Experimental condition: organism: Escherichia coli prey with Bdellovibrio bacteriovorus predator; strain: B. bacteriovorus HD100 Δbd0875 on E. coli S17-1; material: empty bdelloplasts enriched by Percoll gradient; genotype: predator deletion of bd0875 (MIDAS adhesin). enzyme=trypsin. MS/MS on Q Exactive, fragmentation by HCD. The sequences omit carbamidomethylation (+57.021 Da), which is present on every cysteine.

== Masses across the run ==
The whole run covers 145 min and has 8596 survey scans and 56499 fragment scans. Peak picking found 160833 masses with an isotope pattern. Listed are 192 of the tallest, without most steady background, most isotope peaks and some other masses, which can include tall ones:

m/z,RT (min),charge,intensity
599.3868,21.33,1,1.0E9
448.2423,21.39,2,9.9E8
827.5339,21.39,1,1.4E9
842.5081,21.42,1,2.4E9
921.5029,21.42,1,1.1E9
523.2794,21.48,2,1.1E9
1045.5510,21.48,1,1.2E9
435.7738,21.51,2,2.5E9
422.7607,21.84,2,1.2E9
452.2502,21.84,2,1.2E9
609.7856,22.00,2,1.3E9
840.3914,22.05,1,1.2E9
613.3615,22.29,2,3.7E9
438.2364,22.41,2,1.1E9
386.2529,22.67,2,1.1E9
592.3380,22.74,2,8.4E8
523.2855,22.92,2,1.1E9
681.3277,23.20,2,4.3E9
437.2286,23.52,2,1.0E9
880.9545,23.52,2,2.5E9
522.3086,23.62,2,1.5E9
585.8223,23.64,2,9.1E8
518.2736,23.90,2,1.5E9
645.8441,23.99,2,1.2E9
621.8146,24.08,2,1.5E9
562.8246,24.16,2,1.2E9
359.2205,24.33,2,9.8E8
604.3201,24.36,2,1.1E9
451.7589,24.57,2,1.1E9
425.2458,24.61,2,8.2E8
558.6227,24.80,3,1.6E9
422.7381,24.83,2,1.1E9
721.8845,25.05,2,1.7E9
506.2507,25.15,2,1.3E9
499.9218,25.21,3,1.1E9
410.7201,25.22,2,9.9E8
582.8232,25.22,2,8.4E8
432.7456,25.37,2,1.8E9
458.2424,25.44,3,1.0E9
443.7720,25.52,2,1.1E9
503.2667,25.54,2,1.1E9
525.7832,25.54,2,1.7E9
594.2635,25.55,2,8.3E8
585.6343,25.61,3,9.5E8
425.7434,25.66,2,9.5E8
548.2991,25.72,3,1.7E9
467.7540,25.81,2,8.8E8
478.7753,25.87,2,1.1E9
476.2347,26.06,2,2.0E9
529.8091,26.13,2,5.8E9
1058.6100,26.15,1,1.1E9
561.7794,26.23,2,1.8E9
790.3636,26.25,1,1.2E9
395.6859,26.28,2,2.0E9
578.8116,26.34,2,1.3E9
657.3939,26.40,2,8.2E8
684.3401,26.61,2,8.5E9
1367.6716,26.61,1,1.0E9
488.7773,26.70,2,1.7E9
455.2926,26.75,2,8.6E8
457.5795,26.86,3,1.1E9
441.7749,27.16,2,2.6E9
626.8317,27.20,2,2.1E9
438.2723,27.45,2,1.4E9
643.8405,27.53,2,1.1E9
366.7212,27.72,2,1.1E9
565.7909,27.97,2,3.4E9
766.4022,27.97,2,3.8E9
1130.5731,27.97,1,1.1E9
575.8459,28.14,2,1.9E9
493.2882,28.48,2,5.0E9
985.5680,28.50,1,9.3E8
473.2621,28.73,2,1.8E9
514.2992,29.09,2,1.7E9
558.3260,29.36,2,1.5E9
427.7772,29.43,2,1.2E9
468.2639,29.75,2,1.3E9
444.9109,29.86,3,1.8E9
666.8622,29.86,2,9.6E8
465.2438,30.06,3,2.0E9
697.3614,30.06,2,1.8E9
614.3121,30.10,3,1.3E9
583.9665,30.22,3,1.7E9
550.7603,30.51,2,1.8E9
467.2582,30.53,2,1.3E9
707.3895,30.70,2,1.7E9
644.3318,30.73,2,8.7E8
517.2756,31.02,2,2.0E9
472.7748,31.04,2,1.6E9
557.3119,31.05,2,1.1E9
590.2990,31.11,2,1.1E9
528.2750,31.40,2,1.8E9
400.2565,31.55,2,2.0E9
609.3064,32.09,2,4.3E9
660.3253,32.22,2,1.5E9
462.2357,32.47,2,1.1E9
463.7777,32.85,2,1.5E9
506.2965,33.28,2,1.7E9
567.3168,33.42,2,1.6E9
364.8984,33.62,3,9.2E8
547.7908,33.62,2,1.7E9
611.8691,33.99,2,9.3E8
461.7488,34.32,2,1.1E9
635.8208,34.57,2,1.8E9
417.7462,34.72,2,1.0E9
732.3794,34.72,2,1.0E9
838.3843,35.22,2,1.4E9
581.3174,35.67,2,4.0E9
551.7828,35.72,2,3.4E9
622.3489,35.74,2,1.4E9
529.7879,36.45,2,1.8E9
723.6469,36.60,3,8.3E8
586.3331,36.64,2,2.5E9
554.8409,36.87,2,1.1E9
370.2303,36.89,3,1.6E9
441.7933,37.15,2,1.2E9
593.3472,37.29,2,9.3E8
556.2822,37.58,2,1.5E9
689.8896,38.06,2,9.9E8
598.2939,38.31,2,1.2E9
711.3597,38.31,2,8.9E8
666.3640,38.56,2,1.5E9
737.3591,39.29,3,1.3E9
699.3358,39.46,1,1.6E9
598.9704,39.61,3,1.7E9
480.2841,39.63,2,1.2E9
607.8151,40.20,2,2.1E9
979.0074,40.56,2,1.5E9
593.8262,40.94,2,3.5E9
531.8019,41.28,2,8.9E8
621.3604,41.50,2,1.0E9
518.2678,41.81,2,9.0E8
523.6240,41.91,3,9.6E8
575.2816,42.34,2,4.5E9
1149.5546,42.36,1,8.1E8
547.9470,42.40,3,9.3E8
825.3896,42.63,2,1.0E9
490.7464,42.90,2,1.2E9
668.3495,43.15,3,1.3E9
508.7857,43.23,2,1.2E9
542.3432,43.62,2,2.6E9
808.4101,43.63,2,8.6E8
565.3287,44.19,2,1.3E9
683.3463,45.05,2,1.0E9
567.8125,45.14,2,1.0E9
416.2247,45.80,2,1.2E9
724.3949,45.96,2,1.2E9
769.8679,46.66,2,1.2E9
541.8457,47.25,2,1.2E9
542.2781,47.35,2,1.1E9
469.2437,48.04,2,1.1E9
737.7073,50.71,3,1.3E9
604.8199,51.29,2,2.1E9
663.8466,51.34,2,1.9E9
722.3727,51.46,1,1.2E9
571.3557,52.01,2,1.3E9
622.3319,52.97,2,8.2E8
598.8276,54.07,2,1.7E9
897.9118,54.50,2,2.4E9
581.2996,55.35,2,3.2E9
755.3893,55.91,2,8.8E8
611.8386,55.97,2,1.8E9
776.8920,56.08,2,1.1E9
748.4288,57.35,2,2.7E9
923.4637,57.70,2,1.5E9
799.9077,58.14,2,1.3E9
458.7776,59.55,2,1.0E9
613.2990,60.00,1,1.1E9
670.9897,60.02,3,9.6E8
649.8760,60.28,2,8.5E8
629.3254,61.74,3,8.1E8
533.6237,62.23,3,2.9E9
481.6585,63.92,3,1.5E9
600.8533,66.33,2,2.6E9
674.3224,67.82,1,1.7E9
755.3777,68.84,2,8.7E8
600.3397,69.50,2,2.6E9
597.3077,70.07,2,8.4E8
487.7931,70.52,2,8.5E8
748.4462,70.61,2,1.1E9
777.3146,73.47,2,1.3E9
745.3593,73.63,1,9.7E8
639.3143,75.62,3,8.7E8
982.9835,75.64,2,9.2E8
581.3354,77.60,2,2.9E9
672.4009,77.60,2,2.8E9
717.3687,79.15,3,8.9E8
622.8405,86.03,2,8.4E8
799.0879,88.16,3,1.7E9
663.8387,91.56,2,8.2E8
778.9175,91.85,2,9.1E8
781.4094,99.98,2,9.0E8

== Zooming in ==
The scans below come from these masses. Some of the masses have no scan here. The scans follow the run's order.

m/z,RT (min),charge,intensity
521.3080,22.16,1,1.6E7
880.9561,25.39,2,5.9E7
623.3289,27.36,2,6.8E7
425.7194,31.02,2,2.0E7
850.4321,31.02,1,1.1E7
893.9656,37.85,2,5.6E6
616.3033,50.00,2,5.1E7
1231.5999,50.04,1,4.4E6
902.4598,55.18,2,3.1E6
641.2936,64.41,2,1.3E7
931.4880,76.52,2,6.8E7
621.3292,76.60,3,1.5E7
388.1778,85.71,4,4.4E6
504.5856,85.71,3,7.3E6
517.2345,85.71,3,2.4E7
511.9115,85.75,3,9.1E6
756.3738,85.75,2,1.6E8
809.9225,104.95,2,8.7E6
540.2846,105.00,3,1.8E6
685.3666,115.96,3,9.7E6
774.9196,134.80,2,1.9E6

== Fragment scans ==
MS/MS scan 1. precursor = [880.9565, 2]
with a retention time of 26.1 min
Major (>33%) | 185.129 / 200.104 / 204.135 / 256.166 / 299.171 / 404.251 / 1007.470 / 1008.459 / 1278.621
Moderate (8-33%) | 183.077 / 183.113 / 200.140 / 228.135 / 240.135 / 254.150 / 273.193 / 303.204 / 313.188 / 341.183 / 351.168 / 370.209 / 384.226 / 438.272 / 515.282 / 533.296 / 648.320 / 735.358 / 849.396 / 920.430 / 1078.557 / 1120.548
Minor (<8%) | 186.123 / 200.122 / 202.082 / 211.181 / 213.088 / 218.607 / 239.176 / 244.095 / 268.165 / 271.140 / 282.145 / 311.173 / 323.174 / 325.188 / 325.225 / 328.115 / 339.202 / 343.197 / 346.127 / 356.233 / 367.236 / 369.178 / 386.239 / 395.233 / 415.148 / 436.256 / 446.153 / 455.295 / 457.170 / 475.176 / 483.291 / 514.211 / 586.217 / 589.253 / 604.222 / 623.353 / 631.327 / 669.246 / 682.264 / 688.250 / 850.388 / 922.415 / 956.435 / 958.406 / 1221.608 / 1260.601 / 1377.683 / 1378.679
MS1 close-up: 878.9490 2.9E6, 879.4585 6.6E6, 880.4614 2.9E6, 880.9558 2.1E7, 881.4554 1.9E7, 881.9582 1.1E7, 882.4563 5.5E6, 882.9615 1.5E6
Candidate: AIAQVGTISANSDETVGK, probability 99%
Interpreted peaks:
204.135 y2
303.204 y3
404.251 y4
533.296 y5
648.320 y6
735.358 y7
849.396 y8
920.430 y9
1007.470 y10
1120.548 y11
1221.608 y12
1278.621 y13
1377.683 y14
185.129 b2
256.166 b3
384.226 b4
483.291 b5
186.123 y2-H2O
386.239 y4-H2O
515.282 y5-H2O
1260.601 y13-H2O
623.353 b7-H2O
455.295 a5
200.104 AQ internal
200.140 QV-CO internal
202.082 NS internal
228.135 QV internal
299.171 AQV internal
313.188 IAQ internal
328.115 DET-H2O internal
346.127 DET internal
446.153 NSDE internal
1378.679 y14 M+1

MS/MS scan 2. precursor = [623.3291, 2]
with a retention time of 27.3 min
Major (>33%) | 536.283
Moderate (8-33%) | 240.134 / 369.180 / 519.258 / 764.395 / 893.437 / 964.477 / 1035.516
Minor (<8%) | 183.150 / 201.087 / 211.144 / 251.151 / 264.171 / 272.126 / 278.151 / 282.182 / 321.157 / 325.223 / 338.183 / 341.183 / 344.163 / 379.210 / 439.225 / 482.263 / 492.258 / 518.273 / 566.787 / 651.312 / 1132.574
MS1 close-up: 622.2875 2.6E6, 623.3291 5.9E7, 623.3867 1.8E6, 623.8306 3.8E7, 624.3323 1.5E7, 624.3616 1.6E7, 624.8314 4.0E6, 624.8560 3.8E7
Candidate: LPAAEIDPTYR, probability 99%
Interpreted peaks:
338.183 y2
536.283 y4
651.312 y5
764.395 y6
893.437 y7
964.477 y8
1035.516 y9
1132.574 y10
566.787 y10++
211.144 b2
282.182 b3
482.263 b5
321.157 y2-NH3
518.273 y4-H2O
519.258 y4-NH3
264.171 b3-H2O
183.150 a2
201.087 AE internal
240.134 PAA internal
272.126 AAE internal
369.180 PAAE internal

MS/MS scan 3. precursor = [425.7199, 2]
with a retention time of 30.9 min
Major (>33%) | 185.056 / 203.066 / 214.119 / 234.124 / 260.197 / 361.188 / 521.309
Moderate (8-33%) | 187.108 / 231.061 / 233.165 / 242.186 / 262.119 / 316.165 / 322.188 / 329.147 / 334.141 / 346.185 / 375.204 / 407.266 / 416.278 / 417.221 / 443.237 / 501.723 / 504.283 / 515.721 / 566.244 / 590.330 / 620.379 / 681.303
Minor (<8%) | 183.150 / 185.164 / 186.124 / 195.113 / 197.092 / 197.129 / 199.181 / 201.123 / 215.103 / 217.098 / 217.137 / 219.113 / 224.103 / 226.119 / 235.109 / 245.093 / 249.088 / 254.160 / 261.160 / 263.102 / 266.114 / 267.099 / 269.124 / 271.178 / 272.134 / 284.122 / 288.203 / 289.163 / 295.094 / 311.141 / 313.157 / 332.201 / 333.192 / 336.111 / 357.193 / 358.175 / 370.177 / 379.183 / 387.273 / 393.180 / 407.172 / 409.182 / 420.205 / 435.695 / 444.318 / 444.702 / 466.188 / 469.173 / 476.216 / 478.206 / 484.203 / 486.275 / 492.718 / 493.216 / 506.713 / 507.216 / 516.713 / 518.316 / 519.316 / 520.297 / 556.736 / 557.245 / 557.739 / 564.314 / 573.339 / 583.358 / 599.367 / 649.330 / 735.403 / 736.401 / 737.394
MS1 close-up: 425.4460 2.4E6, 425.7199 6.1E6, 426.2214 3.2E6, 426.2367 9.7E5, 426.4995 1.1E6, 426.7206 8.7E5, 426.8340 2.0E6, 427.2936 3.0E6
Candidate: DDVNFLK, probability 99%
Interpreted peaks:
260.197 y2
407.266 y3
521.309 y4
261.160 y4++
620.379 y5
735.403 y6
231.061 b2
242.186 y2-H2O
504.283 y4-NH3
203.066 a2
329.147 DVN internal
361.188 VNF internal
375.204 NFL internal
476.216 DVNF internal

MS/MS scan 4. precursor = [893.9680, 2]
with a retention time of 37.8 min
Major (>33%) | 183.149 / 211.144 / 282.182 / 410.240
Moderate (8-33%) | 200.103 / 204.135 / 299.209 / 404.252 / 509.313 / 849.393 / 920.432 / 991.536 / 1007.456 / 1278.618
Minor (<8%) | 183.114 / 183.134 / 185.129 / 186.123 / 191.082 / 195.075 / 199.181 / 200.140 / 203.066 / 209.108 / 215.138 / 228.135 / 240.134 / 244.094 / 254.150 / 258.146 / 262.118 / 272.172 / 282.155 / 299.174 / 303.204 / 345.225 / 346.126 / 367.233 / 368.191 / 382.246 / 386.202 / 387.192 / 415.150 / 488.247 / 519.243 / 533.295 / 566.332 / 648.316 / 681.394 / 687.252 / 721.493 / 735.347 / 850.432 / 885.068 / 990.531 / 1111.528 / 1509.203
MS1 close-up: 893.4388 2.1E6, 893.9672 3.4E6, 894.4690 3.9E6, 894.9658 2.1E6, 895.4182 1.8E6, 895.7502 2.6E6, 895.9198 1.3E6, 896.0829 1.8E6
Against scan 1, the neutral mass is about 26.02 Da heavier. Shared peaks include scan 1's y4, y5, y6, y7, y8, y9, y10 and y13. Shifted by that mass: that scan's b3 to 282.182, b4 to 410.240, b5 to 509.313.
Candidate: [Delta:H(2)C(2)]-AIAQVGTISANSDETVGK, probability 90%
Interpreted peaks:
204.135 y2
303.204 y3
404.252 y4
533.295 y5
648.316 y6
735.347 y7
849.393 y8
920.432 y9
1007.456 y10
1278.618 y13
211.144 b2
282.182 b3
410.240 b4
509.313 b5
566.332 b6
186.123 y2-H2O
183.149 a2
382.246 a4
185.129 IA internal
200.103 AQ internal
200.140 QV-CO internal
203.066 SD internal
215.138 TI internal
228.135 QV internal
240.134 VGT-H2O internal
258.146 VGT internal
299.174 AQV internal
346.126 DET internal
386.202 QVGT internal

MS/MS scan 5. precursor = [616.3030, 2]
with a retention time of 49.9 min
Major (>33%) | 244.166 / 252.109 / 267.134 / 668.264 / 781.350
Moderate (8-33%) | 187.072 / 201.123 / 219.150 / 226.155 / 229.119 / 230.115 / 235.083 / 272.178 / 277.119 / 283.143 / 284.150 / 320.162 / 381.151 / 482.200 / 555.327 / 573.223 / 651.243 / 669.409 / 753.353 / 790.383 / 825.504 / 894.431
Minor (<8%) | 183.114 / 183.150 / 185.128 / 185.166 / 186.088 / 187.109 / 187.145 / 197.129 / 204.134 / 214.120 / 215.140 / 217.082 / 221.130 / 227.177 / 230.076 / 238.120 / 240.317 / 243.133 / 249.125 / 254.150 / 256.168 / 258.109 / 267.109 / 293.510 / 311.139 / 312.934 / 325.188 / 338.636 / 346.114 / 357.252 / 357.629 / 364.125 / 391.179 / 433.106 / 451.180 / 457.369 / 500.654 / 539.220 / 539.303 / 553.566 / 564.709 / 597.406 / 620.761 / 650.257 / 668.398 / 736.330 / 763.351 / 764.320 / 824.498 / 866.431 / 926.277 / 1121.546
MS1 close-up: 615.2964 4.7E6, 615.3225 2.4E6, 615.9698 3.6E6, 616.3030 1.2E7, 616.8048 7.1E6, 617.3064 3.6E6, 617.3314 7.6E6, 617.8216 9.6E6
Candidate: NHETGELLATF, probability 99%
Interpreted peaks:
267.134 y2
252.109 b2
381.151 b3
482.200 b4
539.220 b5
668.264 b6
781.350 b7
391.179 b7++
894.431 b8
249.125 y2-H2O
320.162 y3-H2O
235.083 b2-NH3
364.125 b3-NH3
650.257 b6-H2O
651.243 b6-NH3
764.320 b7-NH3
753.353 a7
185.128 LA internal
187.072 GE internal
215.140 EL-CO internal
227.177 LL internal
243.133 EL internal
267.109 HE internal

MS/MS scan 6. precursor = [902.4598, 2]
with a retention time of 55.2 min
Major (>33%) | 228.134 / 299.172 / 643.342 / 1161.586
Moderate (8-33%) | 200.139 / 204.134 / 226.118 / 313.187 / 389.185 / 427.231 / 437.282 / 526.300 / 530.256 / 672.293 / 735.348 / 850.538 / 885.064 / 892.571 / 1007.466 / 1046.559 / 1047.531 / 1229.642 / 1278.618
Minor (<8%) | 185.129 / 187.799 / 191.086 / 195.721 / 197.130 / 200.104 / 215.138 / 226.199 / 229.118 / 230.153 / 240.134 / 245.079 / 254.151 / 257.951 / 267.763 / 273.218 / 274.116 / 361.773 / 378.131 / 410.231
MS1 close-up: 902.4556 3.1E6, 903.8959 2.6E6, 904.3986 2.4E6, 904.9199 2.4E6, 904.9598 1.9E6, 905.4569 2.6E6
Candidate: [Carbamyl]-AIAQVGTISANSDETVGK, probability 40%; none of these, probability 60%
Interpreted peaks:
204.134 y2
735.348 y7
1007.466 y10
1278.618 y13
228.134 b2
299.172 b3
427.231 b4
526.300 b5
200.139 a2
185.129 IA internal
197.130 TI-H2O internal
200.104 AQ internal
215.138 TI internal
245.079 DE internal
313.187 IAQ internal

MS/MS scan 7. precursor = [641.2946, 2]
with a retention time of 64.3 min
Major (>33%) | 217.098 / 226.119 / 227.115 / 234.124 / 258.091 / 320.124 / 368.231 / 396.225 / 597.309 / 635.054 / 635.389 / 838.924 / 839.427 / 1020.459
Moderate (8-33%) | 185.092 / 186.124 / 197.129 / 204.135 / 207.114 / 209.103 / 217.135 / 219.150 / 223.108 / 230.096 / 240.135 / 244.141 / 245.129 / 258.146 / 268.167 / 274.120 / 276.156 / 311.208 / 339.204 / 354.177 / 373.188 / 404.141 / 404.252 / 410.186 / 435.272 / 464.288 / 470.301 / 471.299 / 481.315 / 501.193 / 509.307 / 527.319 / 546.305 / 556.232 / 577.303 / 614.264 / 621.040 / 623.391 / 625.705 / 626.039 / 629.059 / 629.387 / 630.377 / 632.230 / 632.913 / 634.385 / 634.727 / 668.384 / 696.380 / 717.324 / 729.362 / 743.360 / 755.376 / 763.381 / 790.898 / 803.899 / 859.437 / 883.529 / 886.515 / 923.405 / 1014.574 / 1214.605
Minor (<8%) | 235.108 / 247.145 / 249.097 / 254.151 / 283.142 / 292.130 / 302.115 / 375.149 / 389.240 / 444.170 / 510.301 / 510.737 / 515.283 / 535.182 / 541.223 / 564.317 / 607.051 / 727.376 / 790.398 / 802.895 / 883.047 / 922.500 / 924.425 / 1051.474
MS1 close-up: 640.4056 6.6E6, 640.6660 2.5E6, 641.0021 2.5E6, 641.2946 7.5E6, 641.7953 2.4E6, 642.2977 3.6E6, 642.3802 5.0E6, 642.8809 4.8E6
Candidate: NFPCWGMLEK, probability 90%
Interpreted peaks:
276.156 y2
389.240 y3
577.303 y5
763.381 y6
923.405 y7
1020.459 y8
510.737 y8++
258.146 y2-H2O
373.188 y6-H2O++
501.193 b4-H2O
234.124 a2

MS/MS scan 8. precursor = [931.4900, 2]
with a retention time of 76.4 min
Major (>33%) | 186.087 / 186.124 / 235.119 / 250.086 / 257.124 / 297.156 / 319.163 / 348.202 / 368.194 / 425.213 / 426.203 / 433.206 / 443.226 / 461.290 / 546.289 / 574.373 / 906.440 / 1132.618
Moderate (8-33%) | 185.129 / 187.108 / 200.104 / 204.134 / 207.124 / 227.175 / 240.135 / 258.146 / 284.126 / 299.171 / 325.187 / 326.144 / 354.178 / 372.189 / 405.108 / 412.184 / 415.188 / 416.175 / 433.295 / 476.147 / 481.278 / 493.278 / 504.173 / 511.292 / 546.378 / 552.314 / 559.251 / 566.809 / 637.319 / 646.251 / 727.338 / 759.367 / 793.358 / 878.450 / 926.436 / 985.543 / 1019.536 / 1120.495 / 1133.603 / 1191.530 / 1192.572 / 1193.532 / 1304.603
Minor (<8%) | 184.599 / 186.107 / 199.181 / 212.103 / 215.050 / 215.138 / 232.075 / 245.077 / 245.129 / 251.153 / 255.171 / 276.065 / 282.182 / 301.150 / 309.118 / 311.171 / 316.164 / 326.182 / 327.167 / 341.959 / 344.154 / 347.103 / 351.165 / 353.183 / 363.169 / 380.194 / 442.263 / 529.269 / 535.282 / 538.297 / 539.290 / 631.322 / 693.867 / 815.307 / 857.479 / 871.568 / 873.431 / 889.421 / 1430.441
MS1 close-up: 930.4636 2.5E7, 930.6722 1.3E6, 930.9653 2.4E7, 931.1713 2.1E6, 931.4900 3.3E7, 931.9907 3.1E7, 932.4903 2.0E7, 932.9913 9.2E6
Candidate: LLPHIPADQFPAQALAC, probability 99%
Interpreted peaks:
250.086 y2
363.169 y3
1120.495 y10
1191.530 y11
227.175 b2
461.290 b4
574.373 b5
857.479 b8
985.543 b9
493.278 b9++
1132.618 b10
566.809 b10++
232.075 y2-H2O
199.181 a2
433.295 a4
546.378 a5

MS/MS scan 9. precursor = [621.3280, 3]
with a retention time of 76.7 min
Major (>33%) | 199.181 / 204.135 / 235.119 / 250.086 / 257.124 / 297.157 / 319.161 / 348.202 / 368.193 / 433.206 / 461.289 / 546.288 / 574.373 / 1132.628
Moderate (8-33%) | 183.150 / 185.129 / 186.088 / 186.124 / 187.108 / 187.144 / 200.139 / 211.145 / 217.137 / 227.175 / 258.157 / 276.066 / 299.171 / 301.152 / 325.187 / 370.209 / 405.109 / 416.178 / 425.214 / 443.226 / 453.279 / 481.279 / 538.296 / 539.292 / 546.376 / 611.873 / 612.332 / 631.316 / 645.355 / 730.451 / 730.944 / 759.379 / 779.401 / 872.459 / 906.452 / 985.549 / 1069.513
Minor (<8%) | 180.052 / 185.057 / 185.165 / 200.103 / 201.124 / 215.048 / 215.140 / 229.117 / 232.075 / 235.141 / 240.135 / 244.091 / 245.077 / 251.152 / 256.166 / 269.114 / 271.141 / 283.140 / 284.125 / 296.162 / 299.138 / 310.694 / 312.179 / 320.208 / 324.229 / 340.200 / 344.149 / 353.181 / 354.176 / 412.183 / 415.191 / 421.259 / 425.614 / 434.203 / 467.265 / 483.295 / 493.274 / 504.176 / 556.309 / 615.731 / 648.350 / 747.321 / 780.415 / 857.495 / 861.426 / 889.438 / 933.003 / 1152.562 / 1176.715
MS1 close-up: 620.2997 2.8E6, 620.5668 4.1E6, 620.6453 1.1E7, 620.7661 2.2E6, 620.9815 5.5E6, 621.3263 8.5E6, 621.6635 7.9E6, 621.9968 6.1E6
The same neutral mass as scan 8, at another charge and at about the same time. Recurring here: scan 8's b2, b4, b5, b8, b9, b9++, b10 and y2.
Candidate: LLPHIPADQFPAQALAC, probability 99%
Interpreted peaks:
250.086 y2
434.203 y4
227.175 b2
324.229 b3
461.289 b4
574.373 b5
857.495 b8
985.549 b9
493.274 b9++
1132.628 b10
232.075 y2-H2O
199.181 a2
546.376 a5

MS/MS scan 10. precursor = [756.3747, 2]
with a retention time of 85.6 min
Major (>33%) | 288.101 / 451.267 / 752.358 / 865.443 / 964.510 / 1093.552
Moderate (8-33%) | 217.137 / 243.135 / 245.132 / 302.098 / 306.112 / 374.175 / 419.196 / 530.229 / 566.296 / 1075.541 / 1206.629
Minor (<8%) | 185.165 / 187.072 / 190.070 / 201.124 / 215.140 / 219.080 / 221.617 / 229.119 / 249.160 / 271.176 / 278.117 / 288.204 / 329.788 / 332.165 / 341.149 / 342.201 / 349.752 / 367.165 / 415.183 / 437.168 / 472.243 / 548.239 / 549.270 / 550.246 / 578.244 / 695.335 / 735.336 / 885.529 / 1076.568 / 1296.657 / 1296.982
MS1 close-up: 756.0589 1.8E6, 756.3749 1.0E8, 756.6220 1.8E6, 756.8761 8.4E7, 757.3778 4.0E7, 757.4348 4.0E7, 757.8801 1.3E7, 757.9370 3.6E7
Candidate: SSMLEVLGEDYIR, probability 99%
Interpreted peaks:
288.204 y2
451.267 y3
566.296 y4
695.335 y5
752.358 y6
865.443 y7
964.510 y8
1093.552 y9
1206.629 y10
306.112 b3
419.196 b4
548.239 b5
271.176 y2-NH3
549.270 y4-NH3
735.336 y6-NH3
1075.541 y9-H2O
288.101 b3-H2O
530.229 b5-H2O
278.117 a3
187.072 GE internal
201.124 EV-CO internal
215.140 LE-CO internal
217.137 ML-CO internal
219.080 SM internal
229.119 EV internal
243.135 LE internal
245.132 ML internal
302.098 GED internal
332.165 SML internal
342.201 LEV internal
374.175 MLE internal
415.183 LGED internal

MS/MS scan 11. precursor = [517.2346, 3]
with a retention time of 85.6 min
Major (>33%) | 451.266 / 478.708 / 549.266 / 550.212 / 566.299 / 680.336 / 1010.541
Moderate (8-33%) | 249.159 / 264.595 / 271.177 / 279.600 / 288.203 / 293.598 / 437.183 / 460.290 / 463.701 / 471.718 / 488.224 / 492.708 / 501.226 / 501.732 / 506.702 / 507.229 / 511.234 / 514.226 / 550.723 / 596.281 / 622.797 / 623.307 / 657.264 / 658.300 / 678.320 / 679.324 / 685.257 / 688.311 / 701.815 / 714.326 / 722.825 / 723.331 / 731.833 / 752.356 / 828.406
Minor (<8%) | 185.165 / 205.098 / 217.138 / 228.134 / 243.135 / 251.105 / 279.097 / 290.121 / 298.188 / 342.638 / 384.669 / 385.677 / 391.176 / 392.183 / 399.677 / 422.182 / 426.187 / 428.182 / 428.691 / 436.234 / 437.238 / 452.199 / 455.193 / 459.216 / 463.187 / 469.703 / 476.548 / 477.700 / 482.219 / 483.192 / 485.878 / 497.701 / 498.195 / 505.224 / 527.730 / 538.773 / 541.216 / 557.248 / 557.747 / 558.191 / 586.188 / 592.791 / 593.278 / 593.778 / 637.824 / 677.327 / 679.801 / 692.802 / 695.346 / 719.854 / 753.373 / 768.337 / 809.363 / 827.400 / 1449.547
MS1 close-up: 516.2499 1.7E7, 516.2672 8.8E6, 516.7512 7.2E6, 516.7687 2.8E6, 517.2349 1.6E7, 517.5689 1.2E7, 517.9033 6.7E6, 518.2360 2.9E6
Compared with scan 10, this peptide measures about 37.95 Da heavier. Shared peaks include that scan's y2, y3, y4, y5 and y6. Shifted by that mass: that scan's b5 to 586.188.
Candidate: SSMLEVLGEDYIR + a calcium ion in place of two protons (+37.947 Da) (site open), probability 90%
Interpreted peaks:
288.203 y2
451.266 y3
566.299 y4
695.346 y5
752.356 y6
622.797 y10++
688.311 y11++
459.216 y11+++
731.833 y12++
488.224 y12+++
586.188 b5
685.257 b6
271.177 y2-NH3
549.266 y4-NH3
677.327 y5-H2O
678.320 y5-NH3
557.248 y9-H2O++
557.747 y9-NH3++
679.801 y11-NH3++
722.825 y12-H2O++
723.331 y12-NH3++
558.191 a5
657.264 a6
511.234 precursor-H2O+++
392.183 DYI internal

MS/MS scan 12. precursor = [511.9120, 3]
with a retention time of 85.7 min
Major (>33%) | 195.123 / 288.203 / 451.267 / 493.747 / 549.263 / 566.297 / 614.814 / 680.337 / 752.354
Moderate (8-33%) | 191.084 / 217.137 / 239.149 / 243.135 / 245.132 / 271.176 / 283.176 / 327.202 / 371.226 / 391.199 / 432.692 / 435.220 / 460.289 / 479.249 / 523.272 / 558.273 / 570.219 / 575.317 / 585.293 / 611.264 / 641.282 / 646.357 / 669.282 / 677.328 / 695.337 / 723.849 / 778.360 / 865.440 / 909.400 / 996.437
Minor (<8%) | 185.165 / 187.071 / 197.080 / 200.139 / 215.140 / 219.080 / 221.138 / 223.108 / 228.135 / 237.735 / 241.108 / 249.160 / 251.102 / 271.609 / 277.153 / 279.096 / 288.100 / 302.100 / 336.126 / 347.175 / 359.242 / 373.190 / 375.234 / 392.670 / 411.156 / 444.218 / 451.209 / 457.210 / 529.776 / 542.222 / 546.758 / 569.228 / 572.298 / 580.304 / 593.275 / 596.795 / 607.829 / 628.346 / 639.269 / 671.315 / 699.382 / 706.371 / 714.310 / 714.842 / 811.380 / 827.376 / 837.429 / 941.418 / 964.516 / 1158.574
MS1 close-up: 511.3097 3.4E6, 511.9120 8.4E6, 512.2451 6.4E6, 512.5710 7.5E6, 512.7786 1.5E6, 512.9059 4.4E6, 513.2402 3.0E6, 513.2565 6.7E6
Against scan 10, the neutral mass is about 21.98 Da heavier. Shared peaks include that scan's y2, y3, y4, y5, y6, y7 and y8. Moved by the same mass: that scan's b5 to 570.219.
Candidate: SSMLEVLGEDYIR, carrying a sodium ion in place of a proton (+21.982 Da) at an undetermined site, probability 90%
Interpreted peaks:
288.203 y2
451.267 y3
566.297 y4
695.337 y5
752.354 y6
865.440 y7
964.516 y8
558.273 y9++
614.814 y10++
680.337 y11++
723.849 y12++
570.219 b5
669.282 b6
271.176 y2-NH3
549.263 y4-NH3
677.328 y5-H2O
671.315 y11-H2O++
714.842 y12-H2O++
288.100 b3-H2O
187.071 GE internal
191.084 SM-CO internal
217.137 ML-CO internal
219.080 SM internal
245.132 ML internal
249.160 YI-CO internal
251.102 E[Cation:Na]V internal
277.153 YI internal
279.096 DY internal
302.100 GED internal

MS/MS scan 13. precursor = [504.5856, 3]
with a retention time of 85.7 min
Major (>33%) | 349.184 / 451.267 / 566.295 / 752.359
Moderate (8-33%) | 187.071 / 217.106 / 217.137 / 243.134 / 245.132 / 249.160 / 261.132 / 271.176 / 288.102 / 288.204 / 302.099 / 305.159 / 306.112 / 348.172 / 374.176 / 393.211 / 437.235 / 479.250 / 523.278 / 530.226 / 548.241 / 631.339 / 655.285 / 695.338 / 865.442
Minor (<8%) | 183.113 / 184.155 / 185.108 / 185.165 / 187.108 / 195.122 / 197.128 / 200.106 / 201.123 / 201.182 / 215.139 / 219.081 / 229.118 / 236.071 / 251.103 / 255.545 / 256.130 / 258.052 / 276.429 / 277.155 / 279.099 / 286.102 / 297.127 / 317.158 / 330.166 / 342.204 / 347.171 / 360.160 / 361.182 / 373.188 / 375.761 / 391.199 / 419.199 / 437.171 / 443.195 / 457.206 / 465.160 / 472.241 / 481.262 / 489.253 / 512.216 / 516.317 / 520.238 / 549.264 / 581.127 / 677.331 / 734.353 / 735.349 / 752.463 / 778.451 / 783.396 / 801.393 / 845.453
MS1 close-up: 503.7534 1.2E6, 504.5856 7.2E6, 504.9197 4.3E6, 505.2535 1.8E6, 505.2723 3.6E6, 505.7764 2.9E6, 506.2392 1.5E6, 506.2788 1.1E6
Same neutral mass as scan 10, in a different charge state and at about the same time. The peaks in common include scan 10's b4, b5, y2, y3, y4, y5, y6 and y7.
Candidate: SSMLEVLGEDYIR, probability 99%
Interpreted peaks:
288.204 y2
451.267 y3
566.295 y4
695.338 y5
348.172 y5++
752.359 y6
865.442 y7
306.112 b3
419.199 b4
548.241 b5
271.176 y2-NH3
549.264 y4-NH3
677.331 y5-H2O
734.353 y6-H2O
288.102 b3-H2O
530.226 b5-H2O
391.199 a4
187.071 GE internal
201.123 EV-CO internal
215.139 LE-CO internal
217.137 ML-CO internal
219.081 SM internal
229.118 EV internal
243.134 LE internal
245.132 ML internal
249.160 YI-CO internal
251.103 DY-CO internal
277.155 YI internal
279.099 DY internal
302.099 GED internal
342.204 LEV internal
374.176 MLE internal
465.160 GEDY internal

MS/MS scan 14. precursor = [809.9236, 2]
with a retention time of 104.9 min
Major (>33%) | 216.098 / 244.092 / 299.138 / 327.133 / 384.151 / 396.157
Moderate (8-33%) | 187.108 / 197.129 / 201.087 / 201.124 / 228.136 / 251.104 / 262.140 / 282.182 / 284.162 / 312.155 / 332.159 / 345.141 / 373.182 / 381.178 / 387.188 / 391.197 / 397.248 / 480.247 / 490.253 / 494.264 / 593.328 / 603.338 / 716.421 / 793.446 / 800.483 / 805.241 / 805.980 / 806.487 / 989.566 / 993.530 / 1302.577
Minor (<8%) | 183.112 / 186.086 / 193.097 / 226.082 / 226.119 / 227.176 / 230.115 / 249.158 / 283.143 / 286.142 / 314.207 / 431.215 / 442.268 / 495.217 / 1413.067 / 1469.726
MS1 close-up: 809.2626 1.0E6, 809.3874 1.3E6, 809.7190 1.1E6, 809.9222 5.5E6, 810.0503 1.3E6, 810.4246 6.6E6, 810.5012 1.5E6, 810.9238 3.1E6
Candidate: YYSVIYNLIDEVK, probability 85%; none of these, probability 15%
Interpreted peaks:
490.253 y4
603.338 y5
716.421 y6
993.530 y8
327.133 b2
396.157 b3-H2O
299.138 a2
391.197 IYN internal

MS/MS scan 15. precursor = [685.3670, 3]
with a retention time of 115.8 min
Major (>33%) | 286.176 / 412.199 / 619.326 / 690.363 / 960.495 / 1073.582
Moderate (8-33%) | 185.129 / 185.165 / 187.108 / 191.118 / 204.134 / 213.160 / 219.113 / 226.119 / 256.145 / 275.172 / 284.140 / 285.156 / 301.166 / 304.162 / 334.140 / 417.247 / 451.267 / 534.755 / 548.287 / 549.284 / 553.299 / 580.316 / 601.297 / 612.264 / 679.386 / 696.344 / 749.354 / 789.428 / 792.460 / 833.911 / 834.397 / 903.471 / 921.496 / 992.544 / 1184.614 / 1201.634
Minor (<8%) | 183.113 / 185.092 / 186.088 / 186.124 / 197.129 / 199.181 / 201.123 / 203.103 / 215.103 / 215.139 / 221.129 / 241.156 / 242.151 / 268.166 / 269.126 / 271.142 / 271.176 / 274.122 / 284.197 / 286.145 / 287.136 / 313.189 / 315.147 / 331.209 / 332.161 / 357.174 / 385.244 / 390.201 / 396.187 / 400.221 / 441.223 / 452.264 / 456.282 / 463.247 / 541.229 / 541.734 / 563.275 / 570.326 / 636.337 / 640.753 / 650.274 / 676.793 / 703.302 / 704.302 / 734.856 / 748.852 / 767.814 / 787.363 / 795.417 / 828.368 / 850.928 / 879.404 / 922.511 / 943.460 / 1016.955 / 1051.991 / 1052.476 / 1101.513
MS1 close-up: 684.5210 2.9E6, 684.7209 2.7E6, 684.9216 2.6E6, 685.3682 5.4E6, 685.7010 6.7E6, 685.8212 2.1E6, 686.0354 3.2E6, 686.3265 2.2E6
Candidate: TALVANPWQLGNVAAMLER, probability 98%
Interpreted peaks:
304.162 y2
417.247 y3
548.287 y4
619.326 y5
690.363 y6
789.428 y7
903.471 y8
960.495 y9
1073.582 y10
1201.634 y11
286.176 b3
385.244 b4
456.282 b5
570.326 b6
287.136 y2-NH3
400.221 y3-NH3
943.460 y9-NH3
1184.614 y11-NH3
268.166 b3-H2O
553.299 b6-NH3
185.129 AL internal
185.165 LV-CO internal
186.088 AN internal
213.160 LV internal
242.151 QL internal
256.145 PW-CO internal
271.142 GNV internal
274.122 AAM internal
284.140 PW internal
284.197 ALV internal
285.156 VAN internal
315.147 WQ internal
412.199 PWQ internal
696.344 PWQLGN internal

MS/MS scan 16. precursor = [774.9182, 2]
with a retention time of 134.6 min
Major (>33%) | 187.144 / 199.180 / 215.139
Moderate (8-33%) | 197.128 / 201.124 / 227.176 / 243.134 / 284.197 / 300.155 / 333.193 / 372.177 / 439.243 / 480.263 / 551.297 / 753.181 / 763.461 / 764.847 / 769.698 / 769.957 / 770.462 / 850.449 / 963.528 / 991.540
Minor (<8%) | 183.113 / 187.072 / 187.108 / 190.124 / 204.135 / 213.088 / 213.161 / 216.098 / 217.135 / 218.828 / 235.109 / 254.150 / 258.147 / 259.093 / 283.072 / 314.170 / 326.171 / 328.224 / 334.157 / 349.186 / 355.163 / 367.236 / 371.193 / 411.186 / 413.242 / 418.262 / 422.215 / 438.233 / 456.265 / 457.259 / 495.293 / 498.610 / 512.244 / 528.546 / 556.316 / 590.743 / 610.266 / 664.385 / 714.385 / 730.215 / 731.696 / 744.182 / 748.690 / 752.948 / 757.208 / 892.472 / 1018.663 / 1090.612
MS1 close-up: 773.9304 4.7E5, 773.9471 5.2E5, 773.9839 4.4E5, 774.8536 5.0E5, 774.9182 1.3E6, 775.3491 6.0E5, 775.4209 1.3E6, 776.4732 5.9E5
Candidate: TILEELGEIAFWK, probability 99%
Interpreted peaks:
333.193 y2
480.263 y3
551.297 y4
664.385 y5
850.449 y7
963.528 y8
215.139 b2
328.224 b3
457.259 b4
197.128 b2-H2O
187.144 a2
187.072 GE internal
199.180 IL-CO internal
227.176 IL internal
243.134 LE internal
259.093 EE internal
300.155 ELG internal
314.170 EIA internal
334.157 FW internal
371.193 GEIA internal
372.177 LEE internal
413.242 LGEI internal

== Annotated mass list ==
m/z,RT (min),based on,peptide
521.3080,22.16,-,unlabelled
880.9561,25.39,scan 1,AIAQVGTISANSDETVGK
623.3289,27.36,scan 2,LPAAEIDPTYR
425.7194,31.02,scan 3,DDVNFLK
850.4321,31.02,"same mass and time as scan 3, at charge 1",DDVNFLK
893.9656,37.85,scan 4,[Delta:H(2)C(2)]-AIAQVGTISANSDETVGK
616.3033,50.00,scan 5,NHETGELLATF
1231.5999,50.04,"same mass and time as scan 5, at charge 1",NHETGELLATF
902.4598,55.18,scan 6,[Carbamyl]-AIAQVGTISANSDETVGK (only a guess)
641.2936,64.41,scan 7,NFPCWGMLEK
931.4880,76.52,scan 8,LLPHIPADQFPAQALAC
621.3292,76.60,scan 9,LLPHIPADQFPAQALAC
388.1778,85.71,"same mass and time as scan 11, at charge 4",SSMLEVLGEDYIR with a calcium ion in place of two protons (+37.947 Da) (unlocalised)
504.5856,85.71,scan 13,SSMLEVLGEDYIR
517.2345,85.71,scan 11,"SSMLEVLGEDYIR, carrying a calcium ion in place of two protons (+37.947 Da) at an undetermined site"
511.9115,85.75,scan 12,"SSMLEVLGEDYIR and a sodium ion in place of a proton (+21.982 Da), position not fixed by the fragments"
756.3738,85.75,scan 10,SSMLEVLGEDYIR
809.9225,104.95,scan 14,YYSVIYNLIDEVK
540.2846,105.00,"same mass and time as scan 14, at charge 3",YYSVIYNLIDEVK
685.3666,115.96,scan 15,TALVANPWQLGNVAAMLER
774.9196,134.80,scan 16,TILEELGEIAFWK